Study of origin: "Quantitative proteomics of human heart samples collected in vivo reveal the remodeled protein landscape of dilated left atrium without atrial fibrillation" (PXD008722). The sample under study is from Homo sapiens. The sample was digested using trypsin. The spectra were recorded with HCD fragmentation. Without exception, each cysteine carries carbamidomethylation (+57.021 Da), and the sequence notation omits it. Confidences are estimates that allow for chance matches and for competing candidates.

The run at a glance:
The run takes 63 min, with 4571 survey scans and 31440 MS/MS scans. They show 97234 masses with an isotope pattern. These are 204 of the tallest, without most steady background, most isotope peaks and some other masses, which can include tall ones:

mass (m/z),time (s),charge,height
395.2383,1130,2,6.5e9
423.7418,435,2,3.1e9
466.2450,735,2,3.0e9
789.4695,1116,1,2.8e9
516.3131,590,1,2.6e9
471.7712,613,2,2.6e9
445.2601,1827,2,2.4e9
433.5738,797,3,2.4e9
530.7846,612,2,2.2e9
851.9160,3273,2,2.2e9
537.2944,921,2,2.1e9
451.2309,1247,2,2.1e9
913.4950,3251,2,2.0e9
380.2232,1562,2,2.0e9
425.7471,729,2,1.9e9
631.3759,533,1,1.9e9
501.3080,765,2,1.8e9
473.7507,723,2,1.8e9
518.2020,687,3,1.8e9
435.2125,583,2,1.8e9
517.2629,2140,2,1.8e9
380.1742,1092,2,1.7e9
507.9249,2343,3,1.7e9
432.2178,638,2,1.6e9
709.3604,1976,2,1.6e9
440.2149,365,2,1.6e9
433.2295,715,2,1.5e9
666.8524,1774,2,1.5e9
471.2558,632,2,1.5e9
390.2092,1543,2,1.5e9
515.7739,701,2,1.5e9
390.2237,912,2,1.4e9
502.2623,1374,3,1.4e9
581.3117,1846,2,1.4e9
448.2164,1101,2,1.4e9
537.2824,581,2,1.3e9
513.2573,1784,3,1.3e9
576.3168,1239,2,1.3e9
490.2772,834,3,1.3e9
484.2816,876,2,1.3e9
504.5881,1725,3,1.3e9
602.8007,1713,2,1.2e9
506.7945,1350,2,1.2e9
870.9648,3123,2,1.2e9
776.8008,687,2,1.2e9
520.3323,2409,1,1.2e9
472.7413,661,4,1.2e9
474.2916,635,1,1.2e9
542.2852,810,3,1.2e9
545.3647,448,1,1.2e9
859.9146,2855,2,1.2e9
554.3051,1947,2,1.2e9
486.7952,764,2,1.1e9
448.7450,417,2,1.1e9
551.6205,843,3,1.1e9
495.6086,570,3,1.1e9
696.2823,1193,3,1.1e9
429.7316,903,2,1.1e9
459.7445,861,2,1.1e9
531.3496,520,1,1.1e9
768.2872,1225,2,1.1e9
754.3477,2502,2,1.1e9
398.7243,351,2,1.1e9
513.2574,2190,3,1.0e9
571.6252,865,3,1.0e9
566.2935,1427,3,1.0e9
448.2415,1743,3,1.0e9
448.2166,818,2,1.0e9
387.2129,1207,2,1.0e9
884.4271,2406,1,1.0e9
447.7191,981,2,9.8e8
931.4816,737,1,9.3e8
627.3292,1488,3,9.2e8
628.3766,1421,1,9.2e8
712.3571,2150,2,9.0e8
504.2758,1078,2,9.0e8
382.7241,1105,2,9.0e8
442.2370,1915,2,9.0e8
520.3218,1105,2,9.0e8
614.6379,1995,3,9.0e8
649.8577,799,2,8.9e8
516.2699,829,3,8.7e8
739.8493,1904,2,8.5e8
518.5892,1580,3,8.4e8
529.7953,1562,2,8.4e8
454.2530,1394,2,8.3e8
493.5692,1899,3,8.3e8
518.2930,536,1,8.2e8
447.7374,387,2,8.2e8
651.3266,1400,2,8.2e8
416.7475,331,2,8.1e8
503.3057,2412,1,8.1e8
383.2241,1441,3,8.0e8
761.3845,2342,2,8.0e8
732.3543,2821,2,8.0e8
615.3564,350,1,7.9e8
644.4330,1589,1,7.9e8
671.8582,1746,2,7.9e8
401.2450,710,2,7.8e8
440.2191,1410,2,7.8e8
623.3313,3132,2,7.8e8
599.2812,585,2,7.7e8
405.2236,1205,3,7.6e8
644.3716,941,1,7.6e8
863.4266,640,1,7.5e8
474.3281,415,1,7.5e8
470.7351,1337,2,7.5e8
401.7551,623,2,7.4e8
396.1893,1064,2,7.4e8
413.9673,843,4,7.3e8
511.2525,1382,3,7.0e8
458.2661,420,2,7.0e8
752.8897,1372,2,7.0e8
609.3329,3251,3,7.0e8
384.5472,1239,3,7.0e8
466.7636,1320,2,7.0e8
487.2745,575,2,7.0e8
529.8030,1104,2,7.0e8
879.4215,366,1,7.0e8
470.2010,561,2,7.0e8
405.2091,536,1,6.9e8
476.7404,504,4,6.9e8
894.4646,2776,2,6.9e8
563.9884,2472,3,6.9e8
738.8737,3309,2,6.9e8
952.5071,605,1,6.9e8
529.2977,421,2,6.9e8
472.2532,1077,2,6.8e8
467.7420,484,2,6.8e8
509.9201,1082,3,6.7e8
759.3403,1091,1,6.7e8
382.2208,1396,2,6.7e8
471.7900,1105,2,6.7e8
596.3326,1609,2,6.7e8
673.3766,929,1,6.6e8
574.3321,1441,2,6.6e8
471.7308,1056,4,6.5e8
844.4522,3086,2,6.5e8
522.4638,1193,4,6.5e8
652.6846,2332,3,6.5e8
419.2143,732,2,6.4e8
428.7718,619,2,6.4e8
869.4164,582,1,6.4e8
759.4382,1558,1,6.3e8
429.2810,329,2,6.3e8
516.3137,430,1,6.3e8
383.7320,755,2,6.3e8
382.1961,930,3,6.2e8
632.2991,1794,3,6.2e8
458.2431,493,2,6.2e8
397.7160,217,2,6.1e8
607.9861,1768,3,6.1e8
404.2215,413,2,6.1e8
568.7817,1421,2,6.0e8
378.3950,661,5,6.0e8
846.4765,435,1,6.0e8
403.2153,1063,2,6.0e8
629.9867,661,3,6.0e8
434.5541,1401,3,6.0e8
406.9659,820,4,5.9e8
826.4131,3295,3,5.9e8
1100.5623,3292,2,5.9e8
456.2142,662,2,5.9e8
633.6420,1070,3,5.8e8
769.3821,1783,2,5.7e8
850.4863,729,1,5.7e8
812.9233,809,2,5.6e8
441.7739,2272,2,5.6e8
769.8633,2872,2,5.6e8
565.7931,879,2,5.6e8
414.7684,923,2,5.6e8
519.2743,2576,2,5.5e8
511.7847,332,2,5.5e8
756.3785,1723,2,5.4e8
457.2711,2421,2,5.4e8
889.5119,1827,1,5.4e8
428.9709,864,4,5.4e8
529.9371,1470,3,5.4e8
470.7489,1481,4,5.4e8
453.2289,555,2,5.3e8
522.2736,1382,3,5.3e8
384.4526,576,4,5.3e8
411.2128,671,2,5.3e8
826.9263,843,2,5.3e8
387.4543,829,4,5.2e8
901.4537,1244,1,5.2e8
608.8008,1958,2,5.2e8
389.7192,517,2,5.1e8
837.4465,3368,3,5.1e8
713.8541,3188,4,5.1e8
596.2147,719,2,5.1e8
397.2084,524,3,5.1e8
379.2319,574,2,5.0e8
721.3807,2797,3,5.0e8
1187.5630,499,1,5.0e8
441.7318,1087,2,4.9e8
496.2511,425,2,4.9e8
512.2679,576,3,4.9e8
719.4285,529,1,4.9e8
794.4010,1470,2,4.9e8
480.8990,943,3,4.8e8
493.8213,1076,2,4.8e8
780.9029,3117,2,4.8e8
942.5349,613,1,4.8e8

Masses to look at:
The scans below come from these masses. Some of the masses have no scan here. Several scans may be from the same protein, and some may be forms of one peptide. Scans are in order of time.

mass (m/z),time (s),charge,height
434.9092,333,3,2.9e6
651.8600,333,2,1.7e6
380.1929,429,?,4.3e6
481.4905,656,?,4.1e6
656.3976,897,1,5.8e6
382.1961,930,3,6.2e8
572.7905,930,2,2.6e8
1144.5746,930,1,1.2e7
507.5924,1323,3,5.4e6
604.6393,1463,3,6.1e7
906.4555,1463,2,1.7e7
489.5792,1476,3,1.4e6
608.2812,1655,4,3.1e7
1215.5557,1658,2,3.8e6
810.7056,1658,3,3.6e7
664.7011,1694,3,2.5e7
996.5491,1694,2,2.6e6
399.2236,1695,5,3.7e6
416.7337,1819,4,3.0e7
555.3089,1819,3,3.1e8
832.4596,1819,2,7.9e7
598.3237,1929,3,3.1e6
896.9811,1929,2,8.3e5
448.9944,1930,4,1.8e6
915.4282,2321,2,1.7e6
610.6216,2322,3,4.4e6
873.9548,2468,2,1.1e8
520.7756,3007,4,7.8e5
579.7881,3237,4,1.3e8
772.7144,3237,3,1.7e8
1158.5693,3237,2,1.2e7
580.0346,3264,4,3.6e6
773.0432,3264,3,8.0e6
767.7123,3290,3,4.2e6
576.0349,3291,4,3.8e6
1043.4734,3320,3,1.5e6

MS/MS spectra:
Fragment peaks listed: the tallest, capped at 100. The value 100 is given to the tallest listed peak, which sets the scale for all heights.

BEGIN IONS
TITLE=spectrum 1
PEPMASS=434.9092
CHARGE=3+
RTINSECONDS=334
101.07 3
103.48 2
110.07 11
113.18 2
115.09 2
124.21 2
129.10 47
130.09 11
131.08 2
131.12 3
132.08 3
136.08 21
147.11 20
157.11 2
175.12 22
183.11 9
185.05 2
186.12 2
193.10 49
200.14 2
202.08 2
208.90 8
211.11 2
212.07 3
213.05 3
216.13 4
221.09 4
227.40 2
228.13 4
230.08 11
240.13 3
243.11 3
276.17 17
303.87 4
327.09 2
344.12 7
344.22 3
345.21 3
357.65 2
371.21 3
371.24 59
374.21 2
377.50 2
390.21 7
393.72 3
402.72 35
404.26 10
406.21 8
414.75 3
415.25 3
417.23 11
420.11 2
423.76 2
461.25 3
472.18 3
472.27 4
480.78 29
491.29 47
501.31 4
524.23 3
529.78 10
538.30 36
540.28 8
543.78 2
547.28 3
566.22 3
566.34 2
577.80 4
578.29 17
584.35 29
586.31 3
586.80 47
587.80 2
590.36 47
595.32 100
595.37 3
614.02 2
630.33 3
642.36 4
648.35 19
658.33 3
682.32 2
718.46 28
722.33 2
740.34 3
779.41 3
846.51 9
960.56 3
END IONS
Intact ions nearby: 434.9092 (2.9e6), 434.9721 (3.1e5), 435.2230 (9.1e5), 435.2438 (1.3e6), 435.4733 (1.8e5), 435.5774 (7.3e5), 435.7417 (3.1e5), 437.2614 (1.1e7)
Candidate: INDNQKVSKTR, secure, 99%
Protein: Troponin T, cardiac muscle (TNNT2, P45379)
Fragment matches: 101.07 [Q immonium], 157.11 [y1-H2O], 175.12 [y1], 200.14 [a2], 202.08 [internal ND-CO], 211.11 [b2-NH3], 216.13 [internal SK], 228.13 [b2], 230.08 [internal ND], 243.11 [internal NQ], 276.17 [y2], 344.12 [internal NDN], 404.26 [y3], 414.75 [y7-H2O++], 415.25 [y7-NH3++], 423.76 [y7++], 472.18 [internal NDNQ], 472.27 [y8-NH3++], 480.78 [y8++], 491.29 [y4], 529.78 [y9-NH3++], 538.30 [y9++], 586.31 [y10-H2O++], 586.80 [y10-NH3++], 590.36 [y5], 595.32 [y10++], 718.46 [y6], 846.51 [y7], 960.56 [y8]

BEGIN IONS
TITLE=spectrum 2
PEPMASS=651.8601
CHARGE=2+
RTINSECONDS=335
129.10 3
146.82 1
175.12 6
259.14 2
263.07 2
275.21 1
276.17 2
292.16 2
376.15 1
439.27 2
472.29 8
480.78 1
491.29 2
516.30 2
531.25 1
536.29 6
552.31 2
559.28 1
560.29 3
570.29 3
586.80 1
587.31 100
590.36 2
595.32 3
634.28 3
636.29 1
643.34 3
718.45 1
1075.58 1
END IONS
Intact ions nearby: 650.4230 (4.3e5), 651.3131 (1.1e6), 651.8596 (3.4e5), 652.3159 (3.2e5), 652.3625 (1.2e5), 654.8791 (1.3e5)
Same neutral mass as scan 1, in a different charge state and at about the same time. Shared peaks include scan 1's y1, y2, y4, y5, y6, y8++ and y10++.
Candidate: INDNQKVSKTR, probable, 90%
Protein: Troponin T, cardiac muscle (TNNT2, P45379)
Fragment matches: 175.12 [y1], 259.14 [y2-NH3], 276.17 [y2], 480.78 [y8++], 491.29 [y4], 586.80 [y10-NH3++], 590.36 [y5], 595.32 [y10++], 643.34 [precursor-NH3++], 718.45 [y6], 1075.58 [y9]

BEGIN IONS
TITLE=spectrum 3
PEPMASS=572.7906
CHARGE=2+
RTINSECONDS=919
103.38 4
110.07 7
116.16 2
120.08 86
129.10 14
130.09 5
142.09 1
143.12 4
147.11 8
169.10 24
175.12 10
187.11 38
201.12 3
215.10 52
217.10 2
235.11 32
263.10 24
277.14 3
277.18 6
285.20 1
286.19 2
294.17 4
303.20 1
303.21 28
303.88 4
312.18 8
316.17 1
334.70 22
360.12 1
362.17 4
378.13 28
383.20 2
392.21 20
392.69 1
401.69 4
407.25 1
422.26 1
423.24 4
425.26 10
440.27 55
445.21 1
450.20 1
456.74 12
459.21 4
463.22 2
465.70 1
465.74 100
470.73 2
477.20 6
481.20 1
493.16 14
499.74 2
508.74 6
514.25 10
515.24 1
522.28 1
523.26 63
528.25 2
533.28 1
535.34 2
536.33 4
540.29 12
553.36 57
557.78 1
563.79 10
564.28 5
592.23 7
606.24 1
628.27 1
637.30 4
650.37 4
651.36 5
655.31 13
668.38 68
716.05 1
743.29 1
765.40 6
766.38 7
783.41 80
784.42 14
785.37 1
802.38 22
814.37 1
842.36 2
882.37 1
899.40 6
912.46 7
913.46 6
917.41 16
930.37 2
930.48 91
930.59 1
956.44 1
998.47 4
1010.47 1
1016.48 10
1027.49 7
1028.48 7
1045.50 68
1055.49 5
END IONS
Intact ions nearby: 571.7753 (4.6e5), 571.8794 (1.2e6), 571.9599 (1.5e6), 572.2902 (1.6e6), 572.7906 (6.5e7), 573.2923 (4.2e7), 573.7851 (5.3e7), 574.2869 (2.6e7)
Candidate: VDFDDIHRK, secure, 99%
Protein: Troponin T, cardiac muscle (TNNT2, P45379) (or a close relative)
Fragment matches: 110.07 [H immonium], 120.08 [F immonium], 129.10 [y1-H2O], 130.09 [y1-NH3], 147.11 [y1], 187.11 [a2], 215.10 [b2], 235.11 [internal DF-CO], 263.10 [internal DF], 277.18 [y4++], 285.20 [y2-H2O], 286.19 [y2-NH3], 294.17 [internal HR], 303.21 [y2], 334.70 [y5++], 362.17 [b3], 378.13 [internal DFD], 383.20 [y6-H2O++], 392.21 [y6++], 407.25 [internal IHR], 422.26 [y3-H2O], 423.24 [y3-NH3], 440.27 [y3], 456.74 [y7-H2O++], 465.74 [y7++], 477.20 [b4], 481.20 [internal DDIH], 493.16 [internal DFDD], 499.74 [b8++], 514.25 [y8-H2O++], 522.28 [internal DIHR], 523.26 [y8++], 535.34 [y4-H2O], 536.33 [y4-NH3], 553.36 [y4], 563.79 [precursor-H2O++], 564.28 [precursor-NH3++], 592.23 [b5], 650.37 [y5-H2O], 651.36 [y5-NH3], 668.38 [y5], 765.40 [y6-H2O], 766.38 [y6-NH3], 783.41 [y6], 814.37 [a7], 842.36 [b7], 912.46 [y7-H2O], 913.46 [y7-NH3], 930.48 [y7], 998.47 [b8], 1027.49 [y8-H2O], 1028.48 [y8-NH3], 1045.50 [y8]

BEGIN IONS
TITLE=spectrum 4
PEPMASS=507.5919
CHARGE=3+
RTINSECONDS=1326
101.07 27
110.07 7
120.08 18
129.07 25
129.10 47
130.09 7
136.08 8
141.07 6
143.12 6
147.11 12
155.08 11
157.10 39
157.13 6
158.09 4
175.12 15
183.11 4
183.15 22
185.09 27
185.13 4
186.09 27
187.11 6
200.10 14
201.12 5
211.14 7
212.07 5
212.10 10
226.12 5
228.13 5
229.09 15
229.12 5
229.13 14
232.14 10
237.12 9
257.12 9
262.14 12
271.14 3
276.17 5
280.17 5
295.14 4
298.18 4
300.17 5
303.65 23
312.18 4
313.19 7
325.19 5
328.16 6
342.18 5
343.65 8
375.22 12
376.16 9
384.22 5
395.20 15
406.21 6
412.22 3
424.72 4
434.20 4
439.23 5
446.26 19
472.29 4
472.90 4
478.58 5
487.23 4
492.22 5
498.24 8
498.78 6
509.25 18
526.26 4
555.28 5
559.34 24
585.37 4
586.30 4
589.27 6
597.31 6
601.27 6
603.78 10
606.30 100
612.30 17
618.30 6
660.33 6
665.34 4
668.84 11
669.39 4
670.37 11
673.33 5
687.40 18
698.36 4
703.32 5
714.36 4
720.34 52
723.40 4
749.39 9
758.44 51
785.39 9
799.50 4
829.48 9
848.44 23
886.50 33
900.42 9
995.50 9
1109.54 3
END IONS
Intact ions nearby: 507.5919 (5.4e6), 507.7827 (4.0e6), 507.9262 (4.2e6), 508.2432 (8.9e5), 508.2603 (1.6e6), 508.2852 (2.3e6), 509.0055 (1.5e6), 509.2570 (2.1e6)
Candidate: SPINNFKNPNYGR, secure, 99%
Protein: Isoform 5 of Integrin beta-1 (ITGB1, P05556-5)
Fragment matches: 120.08 [F immonium], 136.08 [Y immonium], 157.10 [a2], 158.09 [y1-NH3], 175.12 [y1], 185.09 [b2], 232.14 [y2], 280.17 [b3-H2O], 295.14 [y5-NH3++], 298.18 [b3], 303.65 [y5++], 325.19 [internal PIN], 342.18 [internal INN], 376.16 [internal NNF], 384.22 [a4], 395.20 [y3], 412.22 [b4], 424.72 [y7++], 439.23 [internal PINN], 478.58 [y12+++], 492.22 [y4-NH3], 509.25 [y4], 526.26 [b5], 555.28 [y9++], 586.30 [internal PINNF], 589.27 [y5-NH3], 603.78 [y10-NH3++], 606.30 [y5], 612.30 [y10++], 660.33 [y11-NH3++], 668.84 [y11++], 673.33 [b6], 703.32 [y6-NH3], 720.34 [y6], 848.44 [y7], 995.50 [y8], 1109.54 [y9]

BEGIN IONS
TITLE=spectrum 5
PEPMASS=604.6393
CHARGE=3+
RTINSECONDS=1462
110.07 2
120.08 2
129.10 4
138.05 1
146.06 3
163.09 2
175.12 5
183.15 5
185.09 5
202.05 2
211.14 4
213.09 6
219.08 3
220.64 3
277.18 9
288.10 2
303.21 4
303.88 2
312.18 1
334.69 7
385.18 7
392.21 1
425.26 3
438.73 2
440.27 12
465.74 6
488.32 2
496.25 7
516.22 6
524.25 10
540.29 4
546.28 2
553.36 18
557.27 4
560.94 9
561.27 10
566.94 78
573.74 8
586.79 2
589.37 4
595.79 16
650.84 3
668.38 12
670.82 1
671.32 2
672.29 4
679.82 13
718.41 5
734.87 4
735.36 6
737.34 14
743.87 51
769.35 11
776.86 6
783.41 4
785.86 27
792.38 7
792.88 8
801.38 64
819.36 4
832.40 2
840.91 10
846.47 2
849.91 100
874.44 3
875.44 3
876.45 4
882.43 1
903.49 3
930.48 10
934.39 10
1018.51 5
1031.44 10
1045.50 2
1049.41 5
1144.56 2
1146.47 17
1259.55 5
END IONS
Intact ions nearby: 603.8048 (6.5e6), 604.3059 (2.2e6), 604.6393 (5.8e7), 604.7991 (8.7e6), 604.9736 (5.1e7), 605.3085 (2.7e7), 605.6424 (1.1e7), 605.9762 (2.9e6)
Compared with scan 3, the neutral mass is about 667.33 Da heavier. Recurring here: that scan's y4++, y5, y5++, y6, y6++, y7, y7++ and y8. Shifted by that mass: scan 3's b2 to 882.43 (b8 here), b5 to 1259.55 (b11 here).
Candidate: IPDGERVDFDDIHRK, secure, 99%
Protein: Troponin T, cardiac muscle (TNNT2, P45379)
Fragment matches: 110.07 [H immonium], 120.08 [F immonium], 129.10 [y1-H2O], 183.15 [a2], 185.09 [internal PD-CO], 211.14 [b2], 213.09 [internal PD], 220.64 [y3++], 277.18 [y4++], 303.21 [y2], 334.69 [y5++], 392.21 [y6++], 440.27 [y3], 465.74 [y7++], 496.25 [y12+++], 553.36 [y4], 566.94 [y14+++], 650.84 [y10++], 668.38 [y5], 734.87 [y12-H2O++], 735.36 [y12-NH3++], 743.87 [y12++], 783.41 [y6], 792.38 [y13-H2O++], 792.88 [y13-NH3++], 801.38 [y13++], 840.91 [y14-H2O++], 849.91 [y14++], 882.43 [b8], 930.48 [y7], 1045.50 [y8], 1259.55 [b11]

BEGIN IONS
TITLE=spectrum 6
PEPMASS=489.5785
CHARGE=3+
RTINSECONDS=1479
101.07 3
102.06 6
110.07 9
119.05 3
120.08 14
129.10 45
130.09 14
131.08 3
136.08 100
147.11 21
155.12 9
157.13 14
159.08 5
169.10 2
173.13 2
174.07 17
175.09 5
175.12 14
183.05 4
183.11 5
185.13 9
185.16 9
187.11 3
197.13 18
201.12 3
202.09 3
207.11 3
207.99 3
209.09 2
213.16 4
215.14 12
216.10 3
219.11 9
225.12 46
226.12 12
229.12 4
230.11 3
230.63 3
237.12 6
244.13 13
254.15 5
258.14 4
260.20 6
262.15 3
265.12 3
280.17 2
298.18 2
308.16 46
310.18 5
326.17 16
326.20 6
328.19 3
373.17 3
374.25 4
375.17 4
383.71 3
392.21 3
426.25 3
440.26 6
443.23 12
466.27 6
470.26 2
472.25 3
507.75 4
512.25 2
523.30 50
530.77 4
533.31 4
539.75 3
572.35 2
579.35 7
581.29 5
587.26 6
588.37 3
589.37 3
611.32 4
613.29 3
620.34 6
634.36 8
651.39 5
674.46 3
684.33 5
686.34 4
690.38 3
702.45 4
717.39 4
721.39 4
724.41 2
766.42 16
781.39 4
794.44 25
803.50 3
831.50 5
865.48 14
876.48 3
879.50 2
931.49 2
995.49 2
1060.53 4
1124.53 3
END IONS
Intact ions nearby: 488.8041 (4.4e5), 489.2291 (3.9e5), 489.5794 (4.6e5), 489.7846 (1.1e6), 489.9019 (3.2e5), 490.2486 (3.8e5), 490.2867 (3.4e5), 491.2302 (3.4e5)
Candidate: VDKEDVM[Oxidation]TCLIK, probable, 90%
Protein: 4'-phosphopantetheine phosphatase (PANK4, Q9NVE7)
Fragment matches: 102.06 [E immonium], 129.10 [y1-H2O], 130.09 [y1-NH3], 147.11 [y1], 187.11 [a2], 260.20 [y2], 326.17 [b3-NH3], 533.31 [y4], 587.26 [b5], 634.36 [y5], 684.33 [y11++], 686.34 [b6], 717.39 [y6-CH4SO], 781.39 [y6], 931.49 [y8-CH4SO], 995.49 [y8], 1060.53 [y9-CH4SO], 1124.53 [y9]

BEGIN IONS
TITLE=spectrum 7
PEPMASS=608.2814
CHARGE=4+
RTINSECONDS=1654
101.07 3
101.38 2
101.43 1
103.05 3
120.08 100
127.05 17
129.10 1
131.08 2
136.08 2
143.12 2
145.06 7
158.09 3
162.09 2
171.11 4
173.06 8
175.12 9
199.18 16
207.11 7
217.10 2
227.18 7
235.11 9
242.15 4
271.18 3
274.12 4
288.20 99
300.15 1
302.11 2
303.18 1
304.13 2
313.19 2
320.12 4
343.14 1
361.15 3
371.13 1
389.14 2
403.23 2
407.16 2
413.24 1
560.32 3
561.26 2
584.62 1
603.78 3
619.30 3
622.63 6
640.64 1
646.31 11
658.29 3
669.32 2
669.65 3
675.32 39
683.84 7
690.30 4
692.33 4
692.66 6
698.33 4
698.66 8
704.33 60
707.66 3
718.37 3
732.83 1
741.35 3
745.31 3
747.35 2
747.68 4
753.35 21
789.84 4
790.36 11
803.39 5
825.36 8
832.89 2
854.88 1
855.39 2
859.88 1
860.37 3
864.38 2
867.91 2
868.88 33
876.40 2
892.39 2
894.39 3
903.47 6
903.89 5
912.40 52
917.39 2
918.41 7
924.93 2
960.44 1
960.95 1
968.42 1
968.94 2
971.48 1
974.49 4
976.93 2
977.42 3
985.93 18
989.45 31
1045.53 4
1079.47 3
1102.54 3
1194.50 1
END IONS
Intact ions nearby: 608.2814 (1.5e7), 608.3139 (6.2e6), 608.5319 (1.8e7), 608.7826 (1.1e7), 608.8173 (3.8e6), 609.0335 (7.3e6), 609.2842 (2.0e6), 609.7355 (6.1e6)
Candidate: GDFSSANNRDNTYNRVSEDLR, secure, 99%
Protein: Fibrinogen alpha chain (FGA, P02671)
Fragment matches: 120.08 [F immonium], 136.08 [Y immonium], 145.06 [a2], 158.09 [y1-NH3], 173.06 [b2], 175.12 [y1], 207.11 [internal FS-CO], 217.10 [internal FS-H2O], 235.11 [internal FS], 271.18 [y2-NH3], 288.20 [y2], 302.11 [b3-H2O], 320.12 [b3], 389.14 [b4-H2O], 403.23 [y3], 407.16 [b4], 584.62 [y14+++], 603.78 [precursor-H2O++++], 619.30 [y5], 622.63 [y15+++], 646.31 [y16+++], 675.32 [y17+++], 683.84 [y11++], 704.33 [y18+++], 718.37 [y6], 732.83 [y12-NH3++], 741.35 [y12++], 753.35 [y19+++], 867.91 [y14-NH3++], 924.93 [y15-NH3++]
Probably co-isolated: IIADLEEEQR/2 at m/z 608.31, with 227.18 [b2], 303.18 [y2], 413.24 [b4], 561.26 [y4], 690.30 [y5], 803.39 [y6], 918.41 [y7], 989.45 [y8], 1102.54 [y9]

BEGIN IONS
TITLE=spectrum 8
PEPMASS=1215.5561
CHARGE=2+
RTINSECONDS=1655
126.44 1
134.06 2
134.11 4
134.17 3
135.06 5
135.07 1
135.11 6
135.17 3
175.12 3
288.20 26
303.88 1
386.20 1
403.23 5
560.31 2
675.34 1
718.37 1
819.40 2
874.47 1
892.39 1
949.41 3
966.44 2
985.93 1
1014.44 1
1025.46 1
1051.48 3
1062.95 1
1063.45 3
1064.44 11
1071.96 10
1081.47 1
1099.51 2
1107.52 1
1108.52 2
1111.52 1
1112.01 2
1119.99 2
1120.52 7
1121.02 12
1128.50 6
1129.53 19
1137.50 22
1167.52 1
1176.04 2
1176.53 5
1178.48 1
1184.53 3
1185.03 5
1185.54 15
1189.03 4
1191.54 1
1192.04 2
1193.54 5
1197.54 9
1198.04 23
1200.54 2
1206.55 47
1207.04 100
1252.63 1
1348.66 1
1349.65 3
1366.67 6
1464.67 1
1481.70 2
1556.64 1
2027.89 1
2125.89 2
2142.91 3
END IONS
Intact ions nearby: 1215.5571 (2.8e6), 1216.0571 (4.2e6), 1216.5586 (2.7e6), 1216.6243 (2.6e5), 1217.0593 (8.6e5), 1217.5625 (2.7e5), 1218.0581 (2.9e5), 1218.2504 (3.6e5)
Same neutral mass as scan 7, in a different charge state and at about the same time. Recurring here: that scan's y1, y2, y3 and y6.
Candidate: GDFSSANNRDNTYNRVSEDLR, secure, 99%
Protein: Fibrinogen alpha chain (FGA, P02671)
Fragment matches: 175.12 [y1], 288.20 [y2], 386.20 [y3-NH3], 403.23 [y3], 718.37 [y6], 819.40 [y13++], 874.47 [y7], 949.41 [b9], 1014.44 [b18++], 1062.95 [b19-H2O++], 1063.45 [b19-NH3++], 1064.44 [b10], 1071.96 [b19++], 1119.99 [b20-NH3++], 1120.52 [y19-H2O++], 1121.02 [y19-NH3++], 1128.50 [b20++], 1129.53 [y19++], 1178.48 [b11], 1206.55 [precursor-H2O++], 1207.04 [precursor-NH3++], 1252.63 [y10], 1348.66 [y11-H2O], 1349.65 [y11-NH3], 1366.67 [y11], 1464.67 [y12-NH3], 1481.70 [y12], 1556.64 [b14], 2027.89 [b18], 2125.89 [b19-NH3], 2142.91 [b19]

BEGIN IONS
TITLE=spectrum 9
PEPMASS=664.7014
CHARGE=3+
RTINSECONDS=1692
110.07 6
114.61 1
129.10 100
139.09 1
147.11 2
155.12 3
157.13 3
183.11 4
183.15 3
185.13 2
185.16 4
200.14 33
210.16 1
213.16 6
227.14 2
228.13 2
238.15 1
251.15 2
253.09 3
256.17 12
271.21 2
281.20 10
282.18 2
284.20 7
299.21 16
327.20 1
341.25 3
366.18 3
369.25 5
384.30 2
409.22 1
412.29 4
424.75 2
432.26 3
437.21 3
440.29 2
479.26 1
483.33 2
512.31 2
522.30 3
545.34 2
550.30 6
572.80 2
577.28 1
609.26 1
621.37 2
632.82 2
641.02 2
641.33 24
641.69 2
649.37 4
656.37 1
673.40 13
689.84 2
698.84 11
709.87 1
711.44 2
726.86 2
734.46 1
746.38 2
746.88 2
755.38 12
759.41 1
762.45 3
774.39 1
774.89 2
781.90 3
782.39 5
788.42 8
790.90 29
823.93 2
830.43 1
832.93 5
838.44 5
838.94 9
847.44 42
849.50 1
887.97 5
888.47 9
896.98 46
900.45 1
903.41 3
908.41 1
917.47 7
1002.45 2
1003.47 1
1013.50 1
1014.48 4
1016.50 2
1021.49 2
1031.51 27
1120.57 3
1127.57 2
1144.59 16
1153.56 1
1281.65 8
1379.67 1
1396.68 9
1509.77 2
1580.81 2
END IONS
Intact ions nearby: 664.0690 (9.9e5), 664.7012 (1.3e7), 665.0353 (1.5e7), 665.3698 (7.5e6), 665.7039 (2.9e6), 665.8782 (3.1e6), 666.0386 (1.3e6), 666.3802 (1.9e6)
Candidate: VLAIDHLNEDQLREKAK, probable, 90%
Protein: Troponin T, cardiac muscle (TNNT2, P45379)
Fragment matches: 110.07 [H immonium], 129.10 [y1-H2O], 147.11 [y1], 185.16 [a2], 200.14 [y2-H2O], 213.16 [b2], 284.20 [b3], 512.31 [b5], 621.37 [a6], 649.37 [b6], 734.46 [a7], 759.41 [b13++], 762.45 [b7], 823.93 [b14++], 887.97 [b15++], 888.47 [b15++ isotope], 1120.57 [b10]

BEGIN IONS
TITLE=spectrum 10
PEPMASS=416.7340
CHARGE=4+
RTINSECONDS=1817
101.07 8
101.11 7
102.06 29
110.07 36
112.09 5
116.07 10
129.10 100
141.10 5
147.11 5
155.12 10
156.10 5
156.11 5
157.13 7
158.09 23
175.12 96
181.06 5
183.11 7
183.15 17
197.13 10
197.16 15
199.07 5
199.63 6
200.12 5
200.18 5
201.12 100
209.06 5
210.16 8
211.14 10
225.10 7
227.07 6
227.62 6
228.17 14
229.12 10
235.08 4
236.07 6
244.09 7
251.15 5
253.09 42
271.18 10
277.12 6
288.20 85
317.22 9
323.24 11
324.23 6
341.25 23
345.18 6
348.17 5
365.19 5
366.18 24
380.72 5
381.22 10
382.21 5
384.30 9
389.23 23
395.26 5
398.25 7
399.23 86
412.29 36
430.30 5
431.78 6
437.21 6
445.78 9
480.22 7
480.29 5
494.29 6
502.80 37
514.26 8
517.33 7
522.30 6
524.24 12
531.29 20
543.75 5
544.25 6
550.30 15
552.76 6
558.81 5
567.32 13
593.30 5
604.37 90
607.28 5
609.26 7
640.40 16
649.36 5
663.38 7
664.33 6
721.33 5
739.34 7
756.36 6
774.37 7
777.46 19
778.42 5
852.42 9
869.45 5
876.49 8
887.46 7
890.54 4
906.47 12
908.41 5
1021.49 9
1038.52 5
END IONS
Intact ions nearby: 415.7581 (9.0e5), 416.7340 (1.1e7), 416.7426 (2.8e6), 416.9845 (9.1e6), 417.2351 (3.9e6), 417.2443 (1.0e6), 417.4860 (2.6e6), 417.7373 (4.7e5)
Candidate: KVLAIDHLNEDQLR, secure, 99%
Protein: Troponin T, cardiac muscle (TNNT2, P45379)
Fragment matches: 101.07 [Q immonium], 101.11 [a1], 102.06 [E immonium], 110.07 [H immonium], 112.09 [R-NH3 immonium], 158.09 [y1-NH3], 175.12 [y1], 200.12 [y3-NH3++], 200.18 [a2], 201.12 [internal ID-CO], 210.16 [b2-H2O], 211.14 [b2-NH3], 225.10 [internal DH-CO], 228.17 [b2], 229.12 [internal ID], 244.09 [internal NE], 251.15 [internal HL], 253.09 [internal DH], 271.18 [y2-NH3], 288.20 [y2], 323.24 [b3-H2O], 324.23 [b3-NH3], 341.25 [b3], 365.19 [internal HLN], 366.18 [internal IDH], 380.72 [b7-NH3++], 384.30 [a4], 389.23 [b7++], 395.26 [b4-NH3], 398.25 [y3-H2O], 399.23 [y3-NH3], 412.29 [b4], 437.21 [internal AIDH], 445.78 [b8++], 480.22 [internal DHLN], 494.29 [b9-NH3++], 502.80 [b9++], 514.26 [y4-NH3], 531.29 [y4], 558.81 [b10-NH3++], 567.32 [b10++], 640.40 [b6], 756.36 [y6-H2O], 774.37 [y6], 777.46 [b7], 869.45 [y7-H2O], 887.46 [y7], 890.54 [b8]

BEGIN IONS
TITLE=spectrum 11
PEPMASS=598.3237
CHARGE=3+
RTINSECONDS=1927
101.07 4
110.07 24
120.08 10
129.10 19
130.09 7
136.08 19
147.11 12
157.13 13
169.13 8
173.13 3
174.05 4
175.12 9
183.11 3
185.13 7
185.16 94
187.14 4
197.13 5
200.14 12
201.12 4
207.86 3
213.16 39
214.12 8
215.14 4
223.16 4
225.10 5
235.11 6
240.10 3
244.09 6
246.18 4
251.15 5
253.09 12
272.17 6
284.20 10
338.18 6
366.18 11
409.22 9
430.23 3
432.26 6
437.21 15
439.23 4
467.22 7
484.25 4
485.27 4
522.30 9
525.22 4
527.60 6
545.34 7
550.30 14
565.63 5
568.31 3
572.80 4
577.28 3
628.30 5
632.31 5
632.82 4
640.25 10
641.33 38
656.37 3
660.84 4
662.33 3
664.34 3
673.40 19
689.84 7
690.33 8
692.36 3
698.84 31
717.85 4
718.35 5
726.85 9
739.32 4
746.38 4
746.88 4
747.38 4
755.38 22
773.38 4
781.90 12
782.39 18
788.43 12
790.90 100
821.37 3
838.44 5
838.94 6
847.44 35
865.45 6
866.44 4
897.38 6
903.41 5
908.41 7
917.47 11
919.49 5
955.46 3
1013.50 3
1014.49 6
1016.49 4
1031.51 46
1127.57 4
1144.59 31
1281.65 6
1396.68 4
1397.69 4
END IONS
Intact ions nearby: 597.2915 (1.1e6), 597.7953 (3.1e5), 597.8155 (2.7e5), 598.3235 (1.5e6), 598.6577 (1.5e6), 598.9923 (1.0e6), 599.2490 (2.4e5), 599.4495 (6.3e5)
Against scan 9, this peptide measures about 199.13 Da lighter. The peaks in common include that scan's b2, b3 and y1.
Candidate: VLAIDHLNEDQLREK, secure, 99%
Protein: Troponin T, cardiac muscle (TNNT2, P45379)
Fragment matches: 101.07 [Q immonium], 110.07 [H immonium], 129.10 [y1-H2O], 130.09 [y1-NH3], 147.11 [y1], 157.13 [internal LA-CO], 185.13 [internal LA], 185.16 [a2], 213.16 [b2], 223.16 [internal HL-CO], 225.10 [internal DH-CO], 244.09 [internal NE], 251.15 [internal HL], 253.09 [internal DH], 284.20 [b3], 366.18 [internal IDH], 432.26 [y3], 437.21 [internal AIDH], 527.60 [y13+++], 545.34 [y4], 572.80 [y9++], 632.82 [y10-NH3++], 641.33 [y10++], 656.37 [y5-NH3], 673.40 [y5], 689.84 [y11-H2O++], 690.33 [y11-NH3++], 698.84 [y11++], 746.38 [y12-H2O++], 746.88 [y12-H2O++ isotope], 747.38 [y12-H2O++ 2nd isotope], 755.38 [y12++], 781.90 [y13-H2O++], 782.39 [y13-NH3++], 788.43 [y6], 790.90 [y13++], 838.44 [y14-H2O++], 838.94 [y14-NH3++], 847.44 [y14++], 917.47 [y7], 1013.50 [y8-H2O], 1014.49 [y8-NH3], 1031.51 [y8], 1127.57 [y9-NH3], 1144.59 [y9], 1281.65 [y10], 1396.68 [y11], 1397.69 [y11 isotope]

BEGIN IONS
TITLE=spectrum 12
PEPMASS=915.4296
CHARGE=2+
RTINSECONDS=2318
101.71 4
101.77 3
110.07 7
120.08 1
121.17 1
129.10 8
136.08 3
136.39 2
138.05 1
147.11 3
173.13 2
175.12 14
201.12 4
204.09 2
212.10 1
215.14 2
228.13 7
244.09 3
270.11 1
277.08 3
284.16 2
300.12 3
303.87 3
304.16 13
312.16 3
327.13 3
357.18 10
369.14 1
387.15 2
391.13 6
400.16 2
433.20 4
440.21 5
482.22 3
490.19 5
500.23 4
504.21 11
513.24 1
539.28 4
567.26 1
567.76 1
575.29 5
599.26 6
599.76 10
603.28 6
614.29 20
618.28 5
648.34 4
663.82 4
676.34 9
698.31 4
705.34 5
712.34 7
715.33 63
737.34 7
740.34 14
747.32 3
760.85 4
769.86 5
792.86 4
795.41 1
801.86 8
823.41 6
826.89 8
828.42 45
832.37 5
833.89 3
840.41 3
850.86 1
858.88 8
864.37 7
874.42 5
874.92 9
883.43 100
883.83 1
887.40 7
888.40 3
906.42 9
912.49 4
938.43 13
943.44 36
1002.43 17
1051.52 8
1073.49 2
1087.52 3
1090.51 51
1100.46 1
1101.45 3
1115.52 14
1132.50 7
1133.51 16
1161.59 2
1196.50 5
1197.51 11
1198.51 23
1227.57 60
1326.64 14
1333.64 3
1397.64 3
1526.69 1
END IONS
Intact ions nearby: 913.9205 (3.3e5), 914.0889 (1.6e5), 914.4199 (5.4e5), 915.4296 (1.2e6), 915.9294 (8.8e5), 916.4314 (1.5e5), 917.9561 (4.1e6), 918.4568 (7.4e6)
Candidate: INEM[Oxidation]VHFDLPGQEER, secure, 99%
Protein: ATPase family AAA domain-containing protein 3A (ATAD3A, Q9NVI7)
Fragment matches: 110.07 [H immonium], 120.08 [F immonium], 175.12 [y1], 228.13 [b2], 244.09 [internal NE], 277.08 [internal EM[Oxidation]], 304.16 [y2], 357.18 [b3], 369.14 [internal QEE-H2O], 387.15 [internal QEE], 391.13 [internal NEM[Oxidation]], 400.16 [internal HFD], 433.20 [y3], 440.21 [b4-CH4SO], 490.19 [internal NEM[Oxidation]V], 504.21 [b4], 513.24 [internal HFDL], 539.28 [b5-CH4SO], 575.29 [a5], 603.28 [b5], 614.29 [y10++], 618.28 [y5], 663.82 [y11++], 676.34 [b6-CH4SO], 698.31 [y6-NH3], 705.34 [y12-CH4SO++], 712.34 [a6], 715.33 [y6], 737.34 [y12++], 740.34 [b6], 769.86 [y13-CH4SO++], 792.86 [y13-H2O++], 801.86 [y13++], 823.41 [b7-CH4SO], 826.89 [y14-CH4SO++], 828.42 [y7], 858.88 [y14++], 883.43 [precursor-CH4SO++], 887.40 [b7], 906.42 [precursor-H2O++], 938.43 [b8-CH4SO], 943.44 [y8], 1002.43 [b8], 1051.52 [b9-CH4SO], 1073.49 [y9-NH3], 1087.52 [a9], 1090.51 [y9], 1115.52 [b9], 1227.57 [y10], 1326.64 [y11], 1397.64 [b12], 1526.69 [b13]

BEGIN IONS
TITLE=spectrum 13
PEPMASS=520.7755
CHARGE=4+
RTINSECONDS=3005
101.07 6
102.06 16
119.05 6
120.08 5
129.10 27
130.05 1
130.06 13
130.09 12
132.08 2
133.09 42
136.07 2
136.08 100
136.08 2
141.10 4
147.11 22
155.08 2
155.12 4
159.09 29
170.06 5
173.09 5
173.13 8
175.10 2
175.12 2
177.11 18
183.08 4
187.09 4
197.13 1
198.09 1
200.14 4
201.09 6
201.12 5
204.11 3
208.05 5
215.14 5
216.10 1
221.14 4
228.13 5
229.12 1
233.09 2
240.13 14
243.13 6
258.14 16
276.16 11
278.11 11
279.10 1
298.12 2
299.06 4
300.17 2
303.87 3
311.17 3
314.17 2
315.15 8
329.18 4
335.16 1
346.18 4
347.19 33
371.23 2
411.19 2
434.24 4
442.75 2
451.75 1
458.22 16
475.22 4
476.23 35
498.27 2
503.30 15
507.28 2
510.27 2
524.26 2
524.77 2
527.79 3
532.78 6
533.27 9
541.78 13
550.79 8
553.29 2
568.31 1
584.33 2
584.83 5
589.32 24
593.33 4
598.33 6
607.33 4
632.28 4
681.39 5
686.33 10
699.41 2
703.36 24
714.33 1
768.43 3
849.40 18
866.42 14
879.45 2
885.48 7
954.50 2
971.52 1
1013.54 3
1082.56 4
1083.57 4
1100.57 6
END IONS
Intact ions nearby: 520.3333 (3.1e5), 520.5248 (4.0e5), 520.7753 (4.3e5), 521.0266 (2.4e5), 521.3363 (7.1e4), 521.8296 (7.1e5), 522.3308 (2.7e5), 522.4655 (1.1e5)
Candidate: EKAKELWQSIYNLEAEK with an M+1 precursor, secure, 99%
Protein: Troponin T, cardiac muscle (TNNT2, P45379)
Fragment matches: 101.07 [Q immonium], 102.06 [a1], 129.10 [y1-H2O], 130.09 [y1-NH3], 136.08 [Y immonium], 147.11 [y1], 159.09 [W immonium], 173.09 [internal EA-CO], 173.13 [internal SI-CO], 183.08 [internal EA-H2O], 198.09 [internal QS-H2O], 200.14 [internal KA], 201.09 [internal EA], 201.12 [internal SI], 215.14 [internal EL-CO], 216.10 [internal QS], 228.13 [internal NL], 240.13 [b2-H2O], 243.13 [internal EL], 258.14 [b2], 276.16 [y2], 278.11 [internal YN], 300.17 [internal LW], 311.17 [b3-H2O], 314.17 [internal LEA], 315.15 [internal WQ], 329.18 [b3], 347.19 [y3], 371.23 [internal KEL], 434.24 [b7-H2O++], 458.22 [y4-H2O], 476.23 [y4], 498.27 [b8-H2O++], 507.28 [b8++], 524.77 [y9-H2O++], 541.78 [b9-H2O++], 550.79 [b9++], 568.31 [b5-H2O], 589.32 [y5], 598.33 [b10-H2O++], 607.33 [b10++], 681.39 [b6-H2O], 686.33 [y6-NH3], 699.41 [b6], 703.36 [y6], 849.40 [y7-NH3], 866.42 [y7], 885.48 [b7], 1013.54 [b8], 1082.56 [b9-H2O], 1083.57 [b9-H2O isotope], 1100.57 [b9]

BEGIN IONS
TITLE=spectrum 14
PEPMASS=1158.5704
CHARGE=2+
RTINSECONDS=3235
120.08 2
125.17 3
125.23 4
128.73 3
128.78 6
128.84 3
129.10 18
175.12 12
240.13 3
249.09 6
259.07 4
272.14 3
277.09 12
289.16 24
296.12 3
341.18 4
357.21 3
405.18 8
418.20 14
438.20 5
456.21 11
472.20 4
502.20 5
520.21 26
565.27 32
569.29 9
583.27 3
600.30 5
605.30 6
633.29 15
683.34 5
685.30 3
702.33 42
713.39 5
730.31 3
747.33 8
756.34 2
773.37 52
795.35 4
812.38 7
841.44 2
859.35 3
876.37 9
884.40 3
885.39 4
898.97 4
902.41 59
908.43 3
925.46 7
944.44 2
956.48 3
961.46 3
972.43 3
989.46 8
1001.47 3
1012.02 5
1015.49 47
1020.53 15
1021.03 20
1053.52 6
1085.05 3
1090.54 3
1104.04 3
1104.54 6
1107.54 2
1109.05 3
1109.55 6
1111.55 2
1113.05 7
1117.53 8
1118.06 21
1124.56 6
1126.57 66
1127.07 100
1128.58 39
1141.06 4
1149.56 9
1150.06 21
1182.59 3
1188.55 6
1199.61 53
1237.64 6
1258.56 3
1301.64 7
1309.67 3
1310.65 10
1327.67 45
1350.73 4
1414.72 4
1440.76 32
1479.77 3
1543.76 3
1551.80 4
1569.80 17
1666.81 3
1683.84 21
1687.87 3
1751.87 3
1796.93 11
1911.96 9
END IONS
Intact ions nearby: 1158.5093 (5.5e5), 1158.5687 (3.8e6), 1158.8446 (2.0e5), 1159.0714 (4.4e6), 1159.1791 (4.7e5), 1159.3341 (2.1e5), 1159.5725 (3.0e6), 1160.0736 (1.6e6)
Candidate: M[Oxidation]EKDLNELQALIEAHFENR, secure, 99%
Protein: Troponin T, cardiac muscle (TNNT2, P45379)
Fragment matches: 120.08 [F immonium], 175.12 [y1], 249.09 [a2], 259.07 [b2-H2O], 272.14 [y2-NH3], 277.09 [b2], 289.16 [y2], 341.18 [b3-CH4SO], 357.21 [internal KDL], 405.18 [b3], 418.20 [y3], 456.21 [b4-CH4SO], 472.20 [internal DLNE], 502.20 [b4-H2O], 520.21 [b4], 565.27 [y4], 569.29 [b5-CH4SO], 605.30 [a5], 633.29 [b5], 683.34 [b6-CH4SO], 685.30 [y5-NH3], 702.33 [y5], 730.31 [b6-NH3], 747.33 [b6], 756.34 [y6-NH3], 773.37 [y6], 812.38 [b7-CH4SO], 859.35 [b7-NH3], 876.37 [b7], 884.40 [y7-H2O], 885.39 [y7-NH3], 898.97 [y15++], 902.41 [y7], 925.46 [b8-CH4SO], 956.48 [y16++], 961.46 [a8], 972.43 [b8-NH3], 989.46 [b8], 1012.02 [y17-NH3++], 1015.49 [y8], 1020.53 [y17++], 1021.03 [y17++ isotope], 1053.52 [b9-CH4SO], 1085.05 [y18++], 1111.55 [y9-NH3], 1124.56 [b10-CH4SO], 1126.57 [precursor-CH4SO++], 1127.07 [precursor-CH4SO++ isotope], 1128.58 [y9], 1149.56 [precursor-H2O++], 1150.06 [precursor-NH3++], 1182.59 [y10-NH3], 1188.55 [b10], 1199.61 [y10], 1237.64 [b11-CH4SO], 1301.64 [b11], 1309.67 [y11-H2O], 1310.65 [y11-NH3], 1327.67 [y11], 1350.73 [b12-CH4SO], 1414.72 [b12], 1440.76 [y12], 1479.77 [b13-CH4SO], 1543.76 [b13], 1551.80 [y13-H2O], 1569.80 [y13], 1666.81 [y14-NH3], 1683.84 [y14], 1687.87 [b15-CH4SO], 1751.87 [b15], 1796.93 [y15], 1911.96 [y16]

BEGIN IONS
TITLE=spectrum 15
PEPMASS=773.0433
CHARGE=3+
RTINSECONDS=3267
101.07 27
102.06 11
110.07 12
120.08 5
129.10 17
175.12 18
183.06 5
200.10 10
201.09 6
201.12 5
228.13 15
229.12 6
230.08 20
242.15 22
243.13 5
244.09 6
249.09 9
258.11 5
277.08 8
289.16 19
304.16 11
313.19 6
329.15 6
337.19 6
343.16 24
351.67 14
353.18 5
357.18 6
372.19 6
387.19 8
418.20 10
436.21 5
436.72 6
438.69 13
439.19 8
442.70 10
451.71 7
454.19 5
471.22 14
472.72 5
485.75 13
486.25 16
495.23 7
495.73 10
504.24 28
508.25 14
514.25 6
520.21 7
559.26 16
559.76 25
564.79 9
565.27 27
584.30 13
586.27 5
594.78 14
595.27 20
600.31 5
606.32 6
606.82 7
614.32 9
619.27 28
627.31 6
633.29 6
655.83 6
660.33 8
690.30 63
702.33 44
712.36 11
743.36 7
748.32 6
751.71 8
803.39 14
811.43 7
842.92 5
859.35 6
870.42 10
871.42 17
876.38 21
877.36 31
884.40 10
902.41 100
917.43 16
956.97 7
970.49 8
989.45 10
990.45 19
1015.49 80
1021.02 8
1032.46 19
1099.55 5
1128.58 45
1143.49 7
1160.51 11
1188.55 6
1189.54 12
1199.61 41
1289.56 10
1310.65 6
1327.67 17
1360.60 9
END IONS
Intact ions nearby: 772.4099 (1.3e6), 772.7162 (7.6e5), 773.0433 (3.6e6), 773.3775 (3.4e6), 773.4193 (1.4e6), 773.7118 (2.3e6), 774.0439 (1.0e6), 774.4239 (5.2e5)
Compared with scan 14, this peptide measures about 0.98 Da heavier. The peaks in common include scan 14's y3, y4, y5, y7, y8, y9, y10 and y11. Moved by the same mass, divided by the ion's charge: that scan's b6 to 748.32, b7 to 877.36, b8 to 990.45, b10 to 1189.54, y16++ to 956.97.
Candidate: M[Oxidation]EKDLN[Deamidated]ELQALIEAHFENR, secure, 98%
Protein: Troponin T, cardiac muscle (TNNT2, P45379)
Fragment matches: 101.07 [Q immonium], 102.06 [E immonium], 110.07 [H immonium], 120.08 [F immonium], 175.12 [y1], 200.10 [internal QA], 201.09 [internal EA], 201.12 [internal DL-CO], 229.12 [internal DL], 242.15 [internal LQ], 243.13 [internal EL], 244.09 [internal EN], 249.09 [a2], 277.08 [b2], 289.16 [y2], 313.19 [internal LQA], 351.67 [y5++], 387.19 [y6++], 418.20 [y3], 439.19 [b7++], 442.70 [y7-H2O++], 451.71 [y7++], 486.25 [internal EKDL], 495.73 [b8++], 508.25 [y8++], 520.21 [b4], 559.76 [b9++], 564.79 [y9++], 565.27 [y4], 586.27 [b10-H2O++], 595.27 [b10++], 600.31 [y10++], 633.29 [b5], 655.83 [y11-NH3++], 702.33 [y5], 712.36 [y12-NH3++], 748.32 [b6], 751.71 [precursor-CH4SO+++], 842.92 [y14++], 859.35 [b7-H2O], 877.36 [b7], 884.40 [y7-H2O], 902.41 [y7], 956.97 [y16++], 990.45 [b8], 1015.49 [y8], 1021.02 [y17++], 1128.58 [y9], 1189.54 [b10], 1199.61 [y10], 1310.65 [y11-NH3], 1327.67 [y11]

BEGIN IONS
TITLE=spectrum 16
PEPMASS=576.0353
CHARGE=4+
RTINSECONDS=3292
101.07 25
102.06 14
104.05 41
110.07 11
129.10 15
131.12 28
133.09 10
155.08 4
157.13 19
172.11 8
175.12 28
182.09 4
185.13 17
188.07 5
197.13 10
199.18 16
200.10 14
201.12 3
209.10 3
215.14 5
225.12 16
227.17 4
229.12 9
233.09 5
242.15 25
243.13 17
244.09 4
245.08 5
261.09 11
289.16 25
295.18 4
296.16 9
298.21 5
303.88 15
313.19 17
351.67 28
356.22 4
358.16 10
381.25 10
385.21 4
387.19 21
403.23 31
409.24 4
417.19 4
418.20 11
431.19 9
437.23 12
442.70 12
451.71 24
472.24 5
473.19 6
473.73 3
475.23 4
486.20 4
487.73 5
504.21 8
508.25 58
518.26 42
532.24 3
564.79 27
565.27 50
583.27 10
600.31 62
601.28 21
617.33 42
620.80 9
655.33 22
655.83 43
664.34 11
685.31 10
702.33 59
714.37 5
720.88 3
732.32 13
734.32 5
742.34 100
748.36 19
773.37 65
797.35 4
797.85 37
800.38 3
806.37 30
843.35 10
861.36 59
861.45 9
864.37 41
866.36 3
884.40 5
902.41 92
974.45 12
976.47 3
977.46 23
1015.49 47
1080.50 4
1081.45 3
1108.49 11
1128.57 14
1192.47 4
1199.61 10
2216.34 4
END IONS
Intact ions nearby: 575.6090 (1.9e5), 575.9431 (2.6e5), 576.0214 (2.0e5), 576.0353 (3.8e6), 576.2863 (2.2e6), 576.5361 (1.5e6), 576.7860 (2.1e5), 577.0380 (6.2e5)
Compared with scan 15, this peptide measures about 16.00 Da lighter. Recurring here: that scan's y7, y7++, y8, y8++, y9, y9++, y10 and y10++. Shifted by that mass, divided by the ion's charge: that scan's b2 to 261.09, b4 to 504.21, b6 to 732.32, b7 to 861.36, b7++ to 431.19.
Candidate: MEKDLN[Deamidated]ELQALIEAHFENR, secure, 98%
Protein: Troponin T, cardiac muscle (TNNT2, P45379)
Fragment matches: 101.07 [Q immonium], 102.06 [E immonium], 104.05 [M immonium], 110.07 [H immonium], 157.13 [internal AL-CO], 172.11 [internal QA-CO], 175.12 [y1], 185.13 [internal AL], 199.18 [internal LI-CO], 200.10 [internal QA], 201.12 [internal DL-CO], 209.10 [internal AH], 215.14 [internal EL-CO], 225.12 [internal EL-H2O], 227.17 [internal LI], 229.12 [internal DL], 233.09 [a2], 242.15 [internal LQ], 243.13 [internal EL], 244.09 [b4-NH3++], 245.08 [internal N[Deamidated]E], 261.09 [b2], 289.16 [y2], 298.21 [internal ALI], 313.19 [internal LQA], 351.67 [y5++], 356.22 [internal LIE], 358.16 [internal LN[Deamidated]E], 387.19 [y6++], 418.20 [y3], 431.19 [b7++], 442.70 [y7-H2O++], 451.71 [y7++], 472.24 [internal KDLN[Deamidated]], 473.19 [internal DLN[Deamidated]E], 486.20 [b4-H2O], 487.73 [b8++], 504.21 [b4], 508.25 [y8++], 564.79 [y9++], 565.27 [y4], 600.31 [y10++], 655.33 [y11-H2O++], 655.83 [y11-NH3++], 664.34 [y11++], 702.33 [y5], 720.88 [y12++], 732.32 [b6], 773.37 [y6], 843.35 [b7-H2O], 861.36 [b7], 884.40 [y7-H2O], 902.41 [y7], 974.45 [b8], 1015.49 [y8], 1128.57 [y9], 1199.61 [y10]

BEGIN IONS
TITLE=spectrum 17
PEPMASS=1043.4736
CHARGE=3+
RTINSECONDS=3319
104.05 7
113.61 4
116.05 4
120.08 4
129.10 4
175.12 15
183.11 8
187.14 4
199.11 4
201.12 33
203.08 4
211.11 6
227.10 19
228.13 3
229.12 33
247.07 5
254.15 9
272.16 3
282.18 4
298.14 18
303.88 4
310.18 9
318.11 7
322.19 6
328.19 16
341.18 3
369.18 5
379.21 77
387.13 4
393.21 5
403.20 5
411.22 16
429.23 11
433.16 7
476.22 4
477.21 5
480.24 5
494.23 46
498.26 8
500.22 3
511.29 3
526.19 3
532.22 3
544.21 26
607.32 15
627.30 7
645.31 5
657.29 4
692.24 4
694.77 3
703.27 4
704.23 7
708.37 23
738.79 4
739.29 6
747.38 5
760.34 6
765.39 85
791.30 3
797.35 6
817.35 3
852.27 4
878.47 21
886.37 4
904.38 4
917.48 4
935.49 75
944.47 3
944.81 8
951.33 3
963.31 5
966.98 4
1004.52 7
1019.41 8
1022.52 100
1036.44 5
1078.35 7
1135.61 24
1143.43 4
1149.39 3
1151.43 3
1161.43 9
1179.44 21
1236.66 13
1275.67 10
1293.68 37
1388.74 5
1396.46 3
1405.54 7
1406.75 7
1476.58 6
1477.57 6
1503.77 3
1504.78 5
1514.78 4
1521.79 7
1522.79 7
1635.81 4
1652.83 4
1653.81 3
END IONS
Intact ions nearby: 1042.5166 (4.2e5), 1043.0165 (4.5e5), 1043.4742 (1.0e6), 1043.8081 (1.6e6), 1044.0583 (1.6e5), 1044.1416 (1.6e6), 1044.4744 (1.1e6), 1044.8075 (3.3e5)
Candidate: EVVTSEDGSDCPEAMDLGTLSGIGTLDGFR, secure, 99%
Protein: Fibrinogen alpha chain (FGA, P02671)
Fragment matches: 104.05 [M immonium], 120.08 [F immonium], 175.12 [y1], 199.11 [internal PE-CO], 201.12 [a2], 203.08 [internal AM], 211.11 [b2-H2O], 227.10 [internal PE], 228.13 [internal GIG], 229.12 [b2], 247.07 [internal MD], 254.15 [internal LGT-H2O], 272.16 [internal LGT], 298.14 [internal PEA], 310.18 [b3-H2O], 318.11 [internal AMD], 322.19 [y2], 328.19 [b3], 379.21 [y3], 387.13 [internal CPE], 411.22 [b4-H2O], 429.23 [b4], 433.16 [internal TSED], 476.22 [y4-H2O], 477.21 [y4-NH3], 494.23 [y4], 498.26 [b5-H2O], 544.21 [internal PEAMD], 607.32 [y5], 627.30 [b6-H2O], 645.31 [b6], 657.29 [internal PEAMDL], 708.37 [y6], 747.38 [y7-H2O], 760.34 [b7], 765.39 [y7], 878.47 [y8], 886.37 [b9-H2O], 904.38 [b9], 917.48 [y9-H2O], 935.49 [y9], 1004.52 [y10-H2O], 1019.41 [b10], 1022.52 [y10], 1135.61 [y11], 1161.43 [b11-H2O], 1179.44 [b11], 1236.66 [y12], 1275.67 [y13-H2O], 1293.68 [y13], 1388.74 [y14-H2O], 1405.54 [b13], 1406.75 [y14], 1476.58 [b14], 1503.77 [y15-H2O], 1521.79 [y15], 1522.79 [y15 isotope], 1635.81 [y16-NH3], 1652.83 [y16]

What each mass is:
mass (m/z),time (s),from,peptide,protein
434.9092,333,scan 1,INDNQKVSKTR,TNNT2
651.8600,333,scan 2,INDNQKVSKTR,TNNT2
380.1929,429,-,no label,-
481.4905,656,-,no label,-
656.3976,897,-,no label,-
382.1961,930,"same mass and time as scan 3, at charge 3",VDFDDIHRK,TNNT2 (or a close relative)
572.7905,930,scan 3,VDFDDIHRK,TNNT2 (or a close relative)
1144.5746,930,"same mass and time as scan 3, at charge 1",VDFDDIHRK,TNNT2 (or a close relative)
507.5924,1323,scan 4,SPINNFKNPNYGR,ITGB1
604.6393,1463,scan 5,IPDGERVDFDDIHRK,TNNT2
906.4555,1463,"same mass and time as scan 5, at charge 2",IPDGERVDFDDIHRK,TNNT2
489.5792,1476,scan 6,VDKEDVM[Oxidation]TCLIK,PANK4
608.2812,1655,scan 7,GDFSSANNRDNTYNRVSEDLR,FGA
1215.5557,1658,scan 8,GDFSSANNRDNTYNRVSEDLR,FGA
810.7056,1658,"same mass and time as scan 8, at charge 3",GDFSSANNRDNTYNRVSEDLR,FGA
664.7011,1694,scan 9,VLAIDHLNEDQLREKAK,TNNT2
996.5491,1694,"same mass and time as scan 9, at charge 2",VLAIDHLNEDQLREKAK,TNNT2
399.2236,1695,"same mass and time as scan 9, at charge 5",VLAIDHLNEDQLREKAK,TNNT2
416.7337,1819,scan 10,KVLAIDHLNEDQLR,TNNT2
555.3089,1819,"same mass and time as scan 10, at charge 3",KVLAIDHLNEDQLR,TNNT2
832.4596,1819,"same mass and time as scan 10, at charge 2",KVLAIDHLNEDQLR,TNNT2
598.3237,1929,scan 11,VLAIDHLNEDQLREK,TNNT2
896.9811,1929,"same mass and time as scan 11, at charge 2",VLAIDHLNEDQLREK,TNNT2
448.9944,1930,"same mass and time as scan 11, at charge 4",VLAIDHLNEDQLREK,TNNT2
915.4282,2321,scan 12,INEM[Oxidation]VHFDLPGQEER,ATAD3A
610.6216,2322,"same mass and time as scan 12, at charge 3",INEM[Oxidation]VHFDLPGQEER,ATAD3A
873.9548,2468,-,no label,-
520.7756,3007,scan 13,EKAKELWQSIYNLEAEK with an M+1 precursor,TNNT2
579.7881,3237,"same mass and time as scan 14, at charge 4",M[Oxidation]EKDLNELQALIEAHFENR,TNNT2
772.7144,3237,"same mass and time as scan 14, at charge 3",M[Oxidation]EKDLNELQALIEAHFENR,TNNT2
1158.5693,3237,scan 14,M[Oxidation]EKDLNELQALIEAHFENR,TNNT2
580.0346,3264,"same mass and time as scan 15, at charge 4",M[Oxidation]EKDLN[Deamidated]ELQALIEAHFENR,TNNT2
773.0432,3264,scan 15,M[Oxidation]EKDLN[Deamidated]ELQALIEAHFENR,TNNT2
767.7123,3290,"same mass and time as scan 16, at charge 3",MEKDLN[Deamidated]ELQALIEAHFENR,TNNT2
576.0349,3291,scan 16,MEKDLN[Deamidated]ELQALIEAHFENR,TNNT2
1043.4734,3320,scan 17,EVVTSEDGSDCPEAMDLGTLSGIGTLDGFR,FGA

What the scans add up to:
- Scans 1, 2, 3, 5, 9, 10, 11, 13, 14, 15 and 16: 8 peptides of Troponin T, cardiac muscle (TNNT2, P45379). These scans cover residues 89-103, 105-123, 227-257 and 278-288 of its 298 residues. 1 of the peptides could also come from a close relative.
- Scans 7, 8 and 17: 2 peptides of Fibrinogen alpha chain (FGA, P02671). These scans cover residues 115-135 and 481-510 of its 866 residues.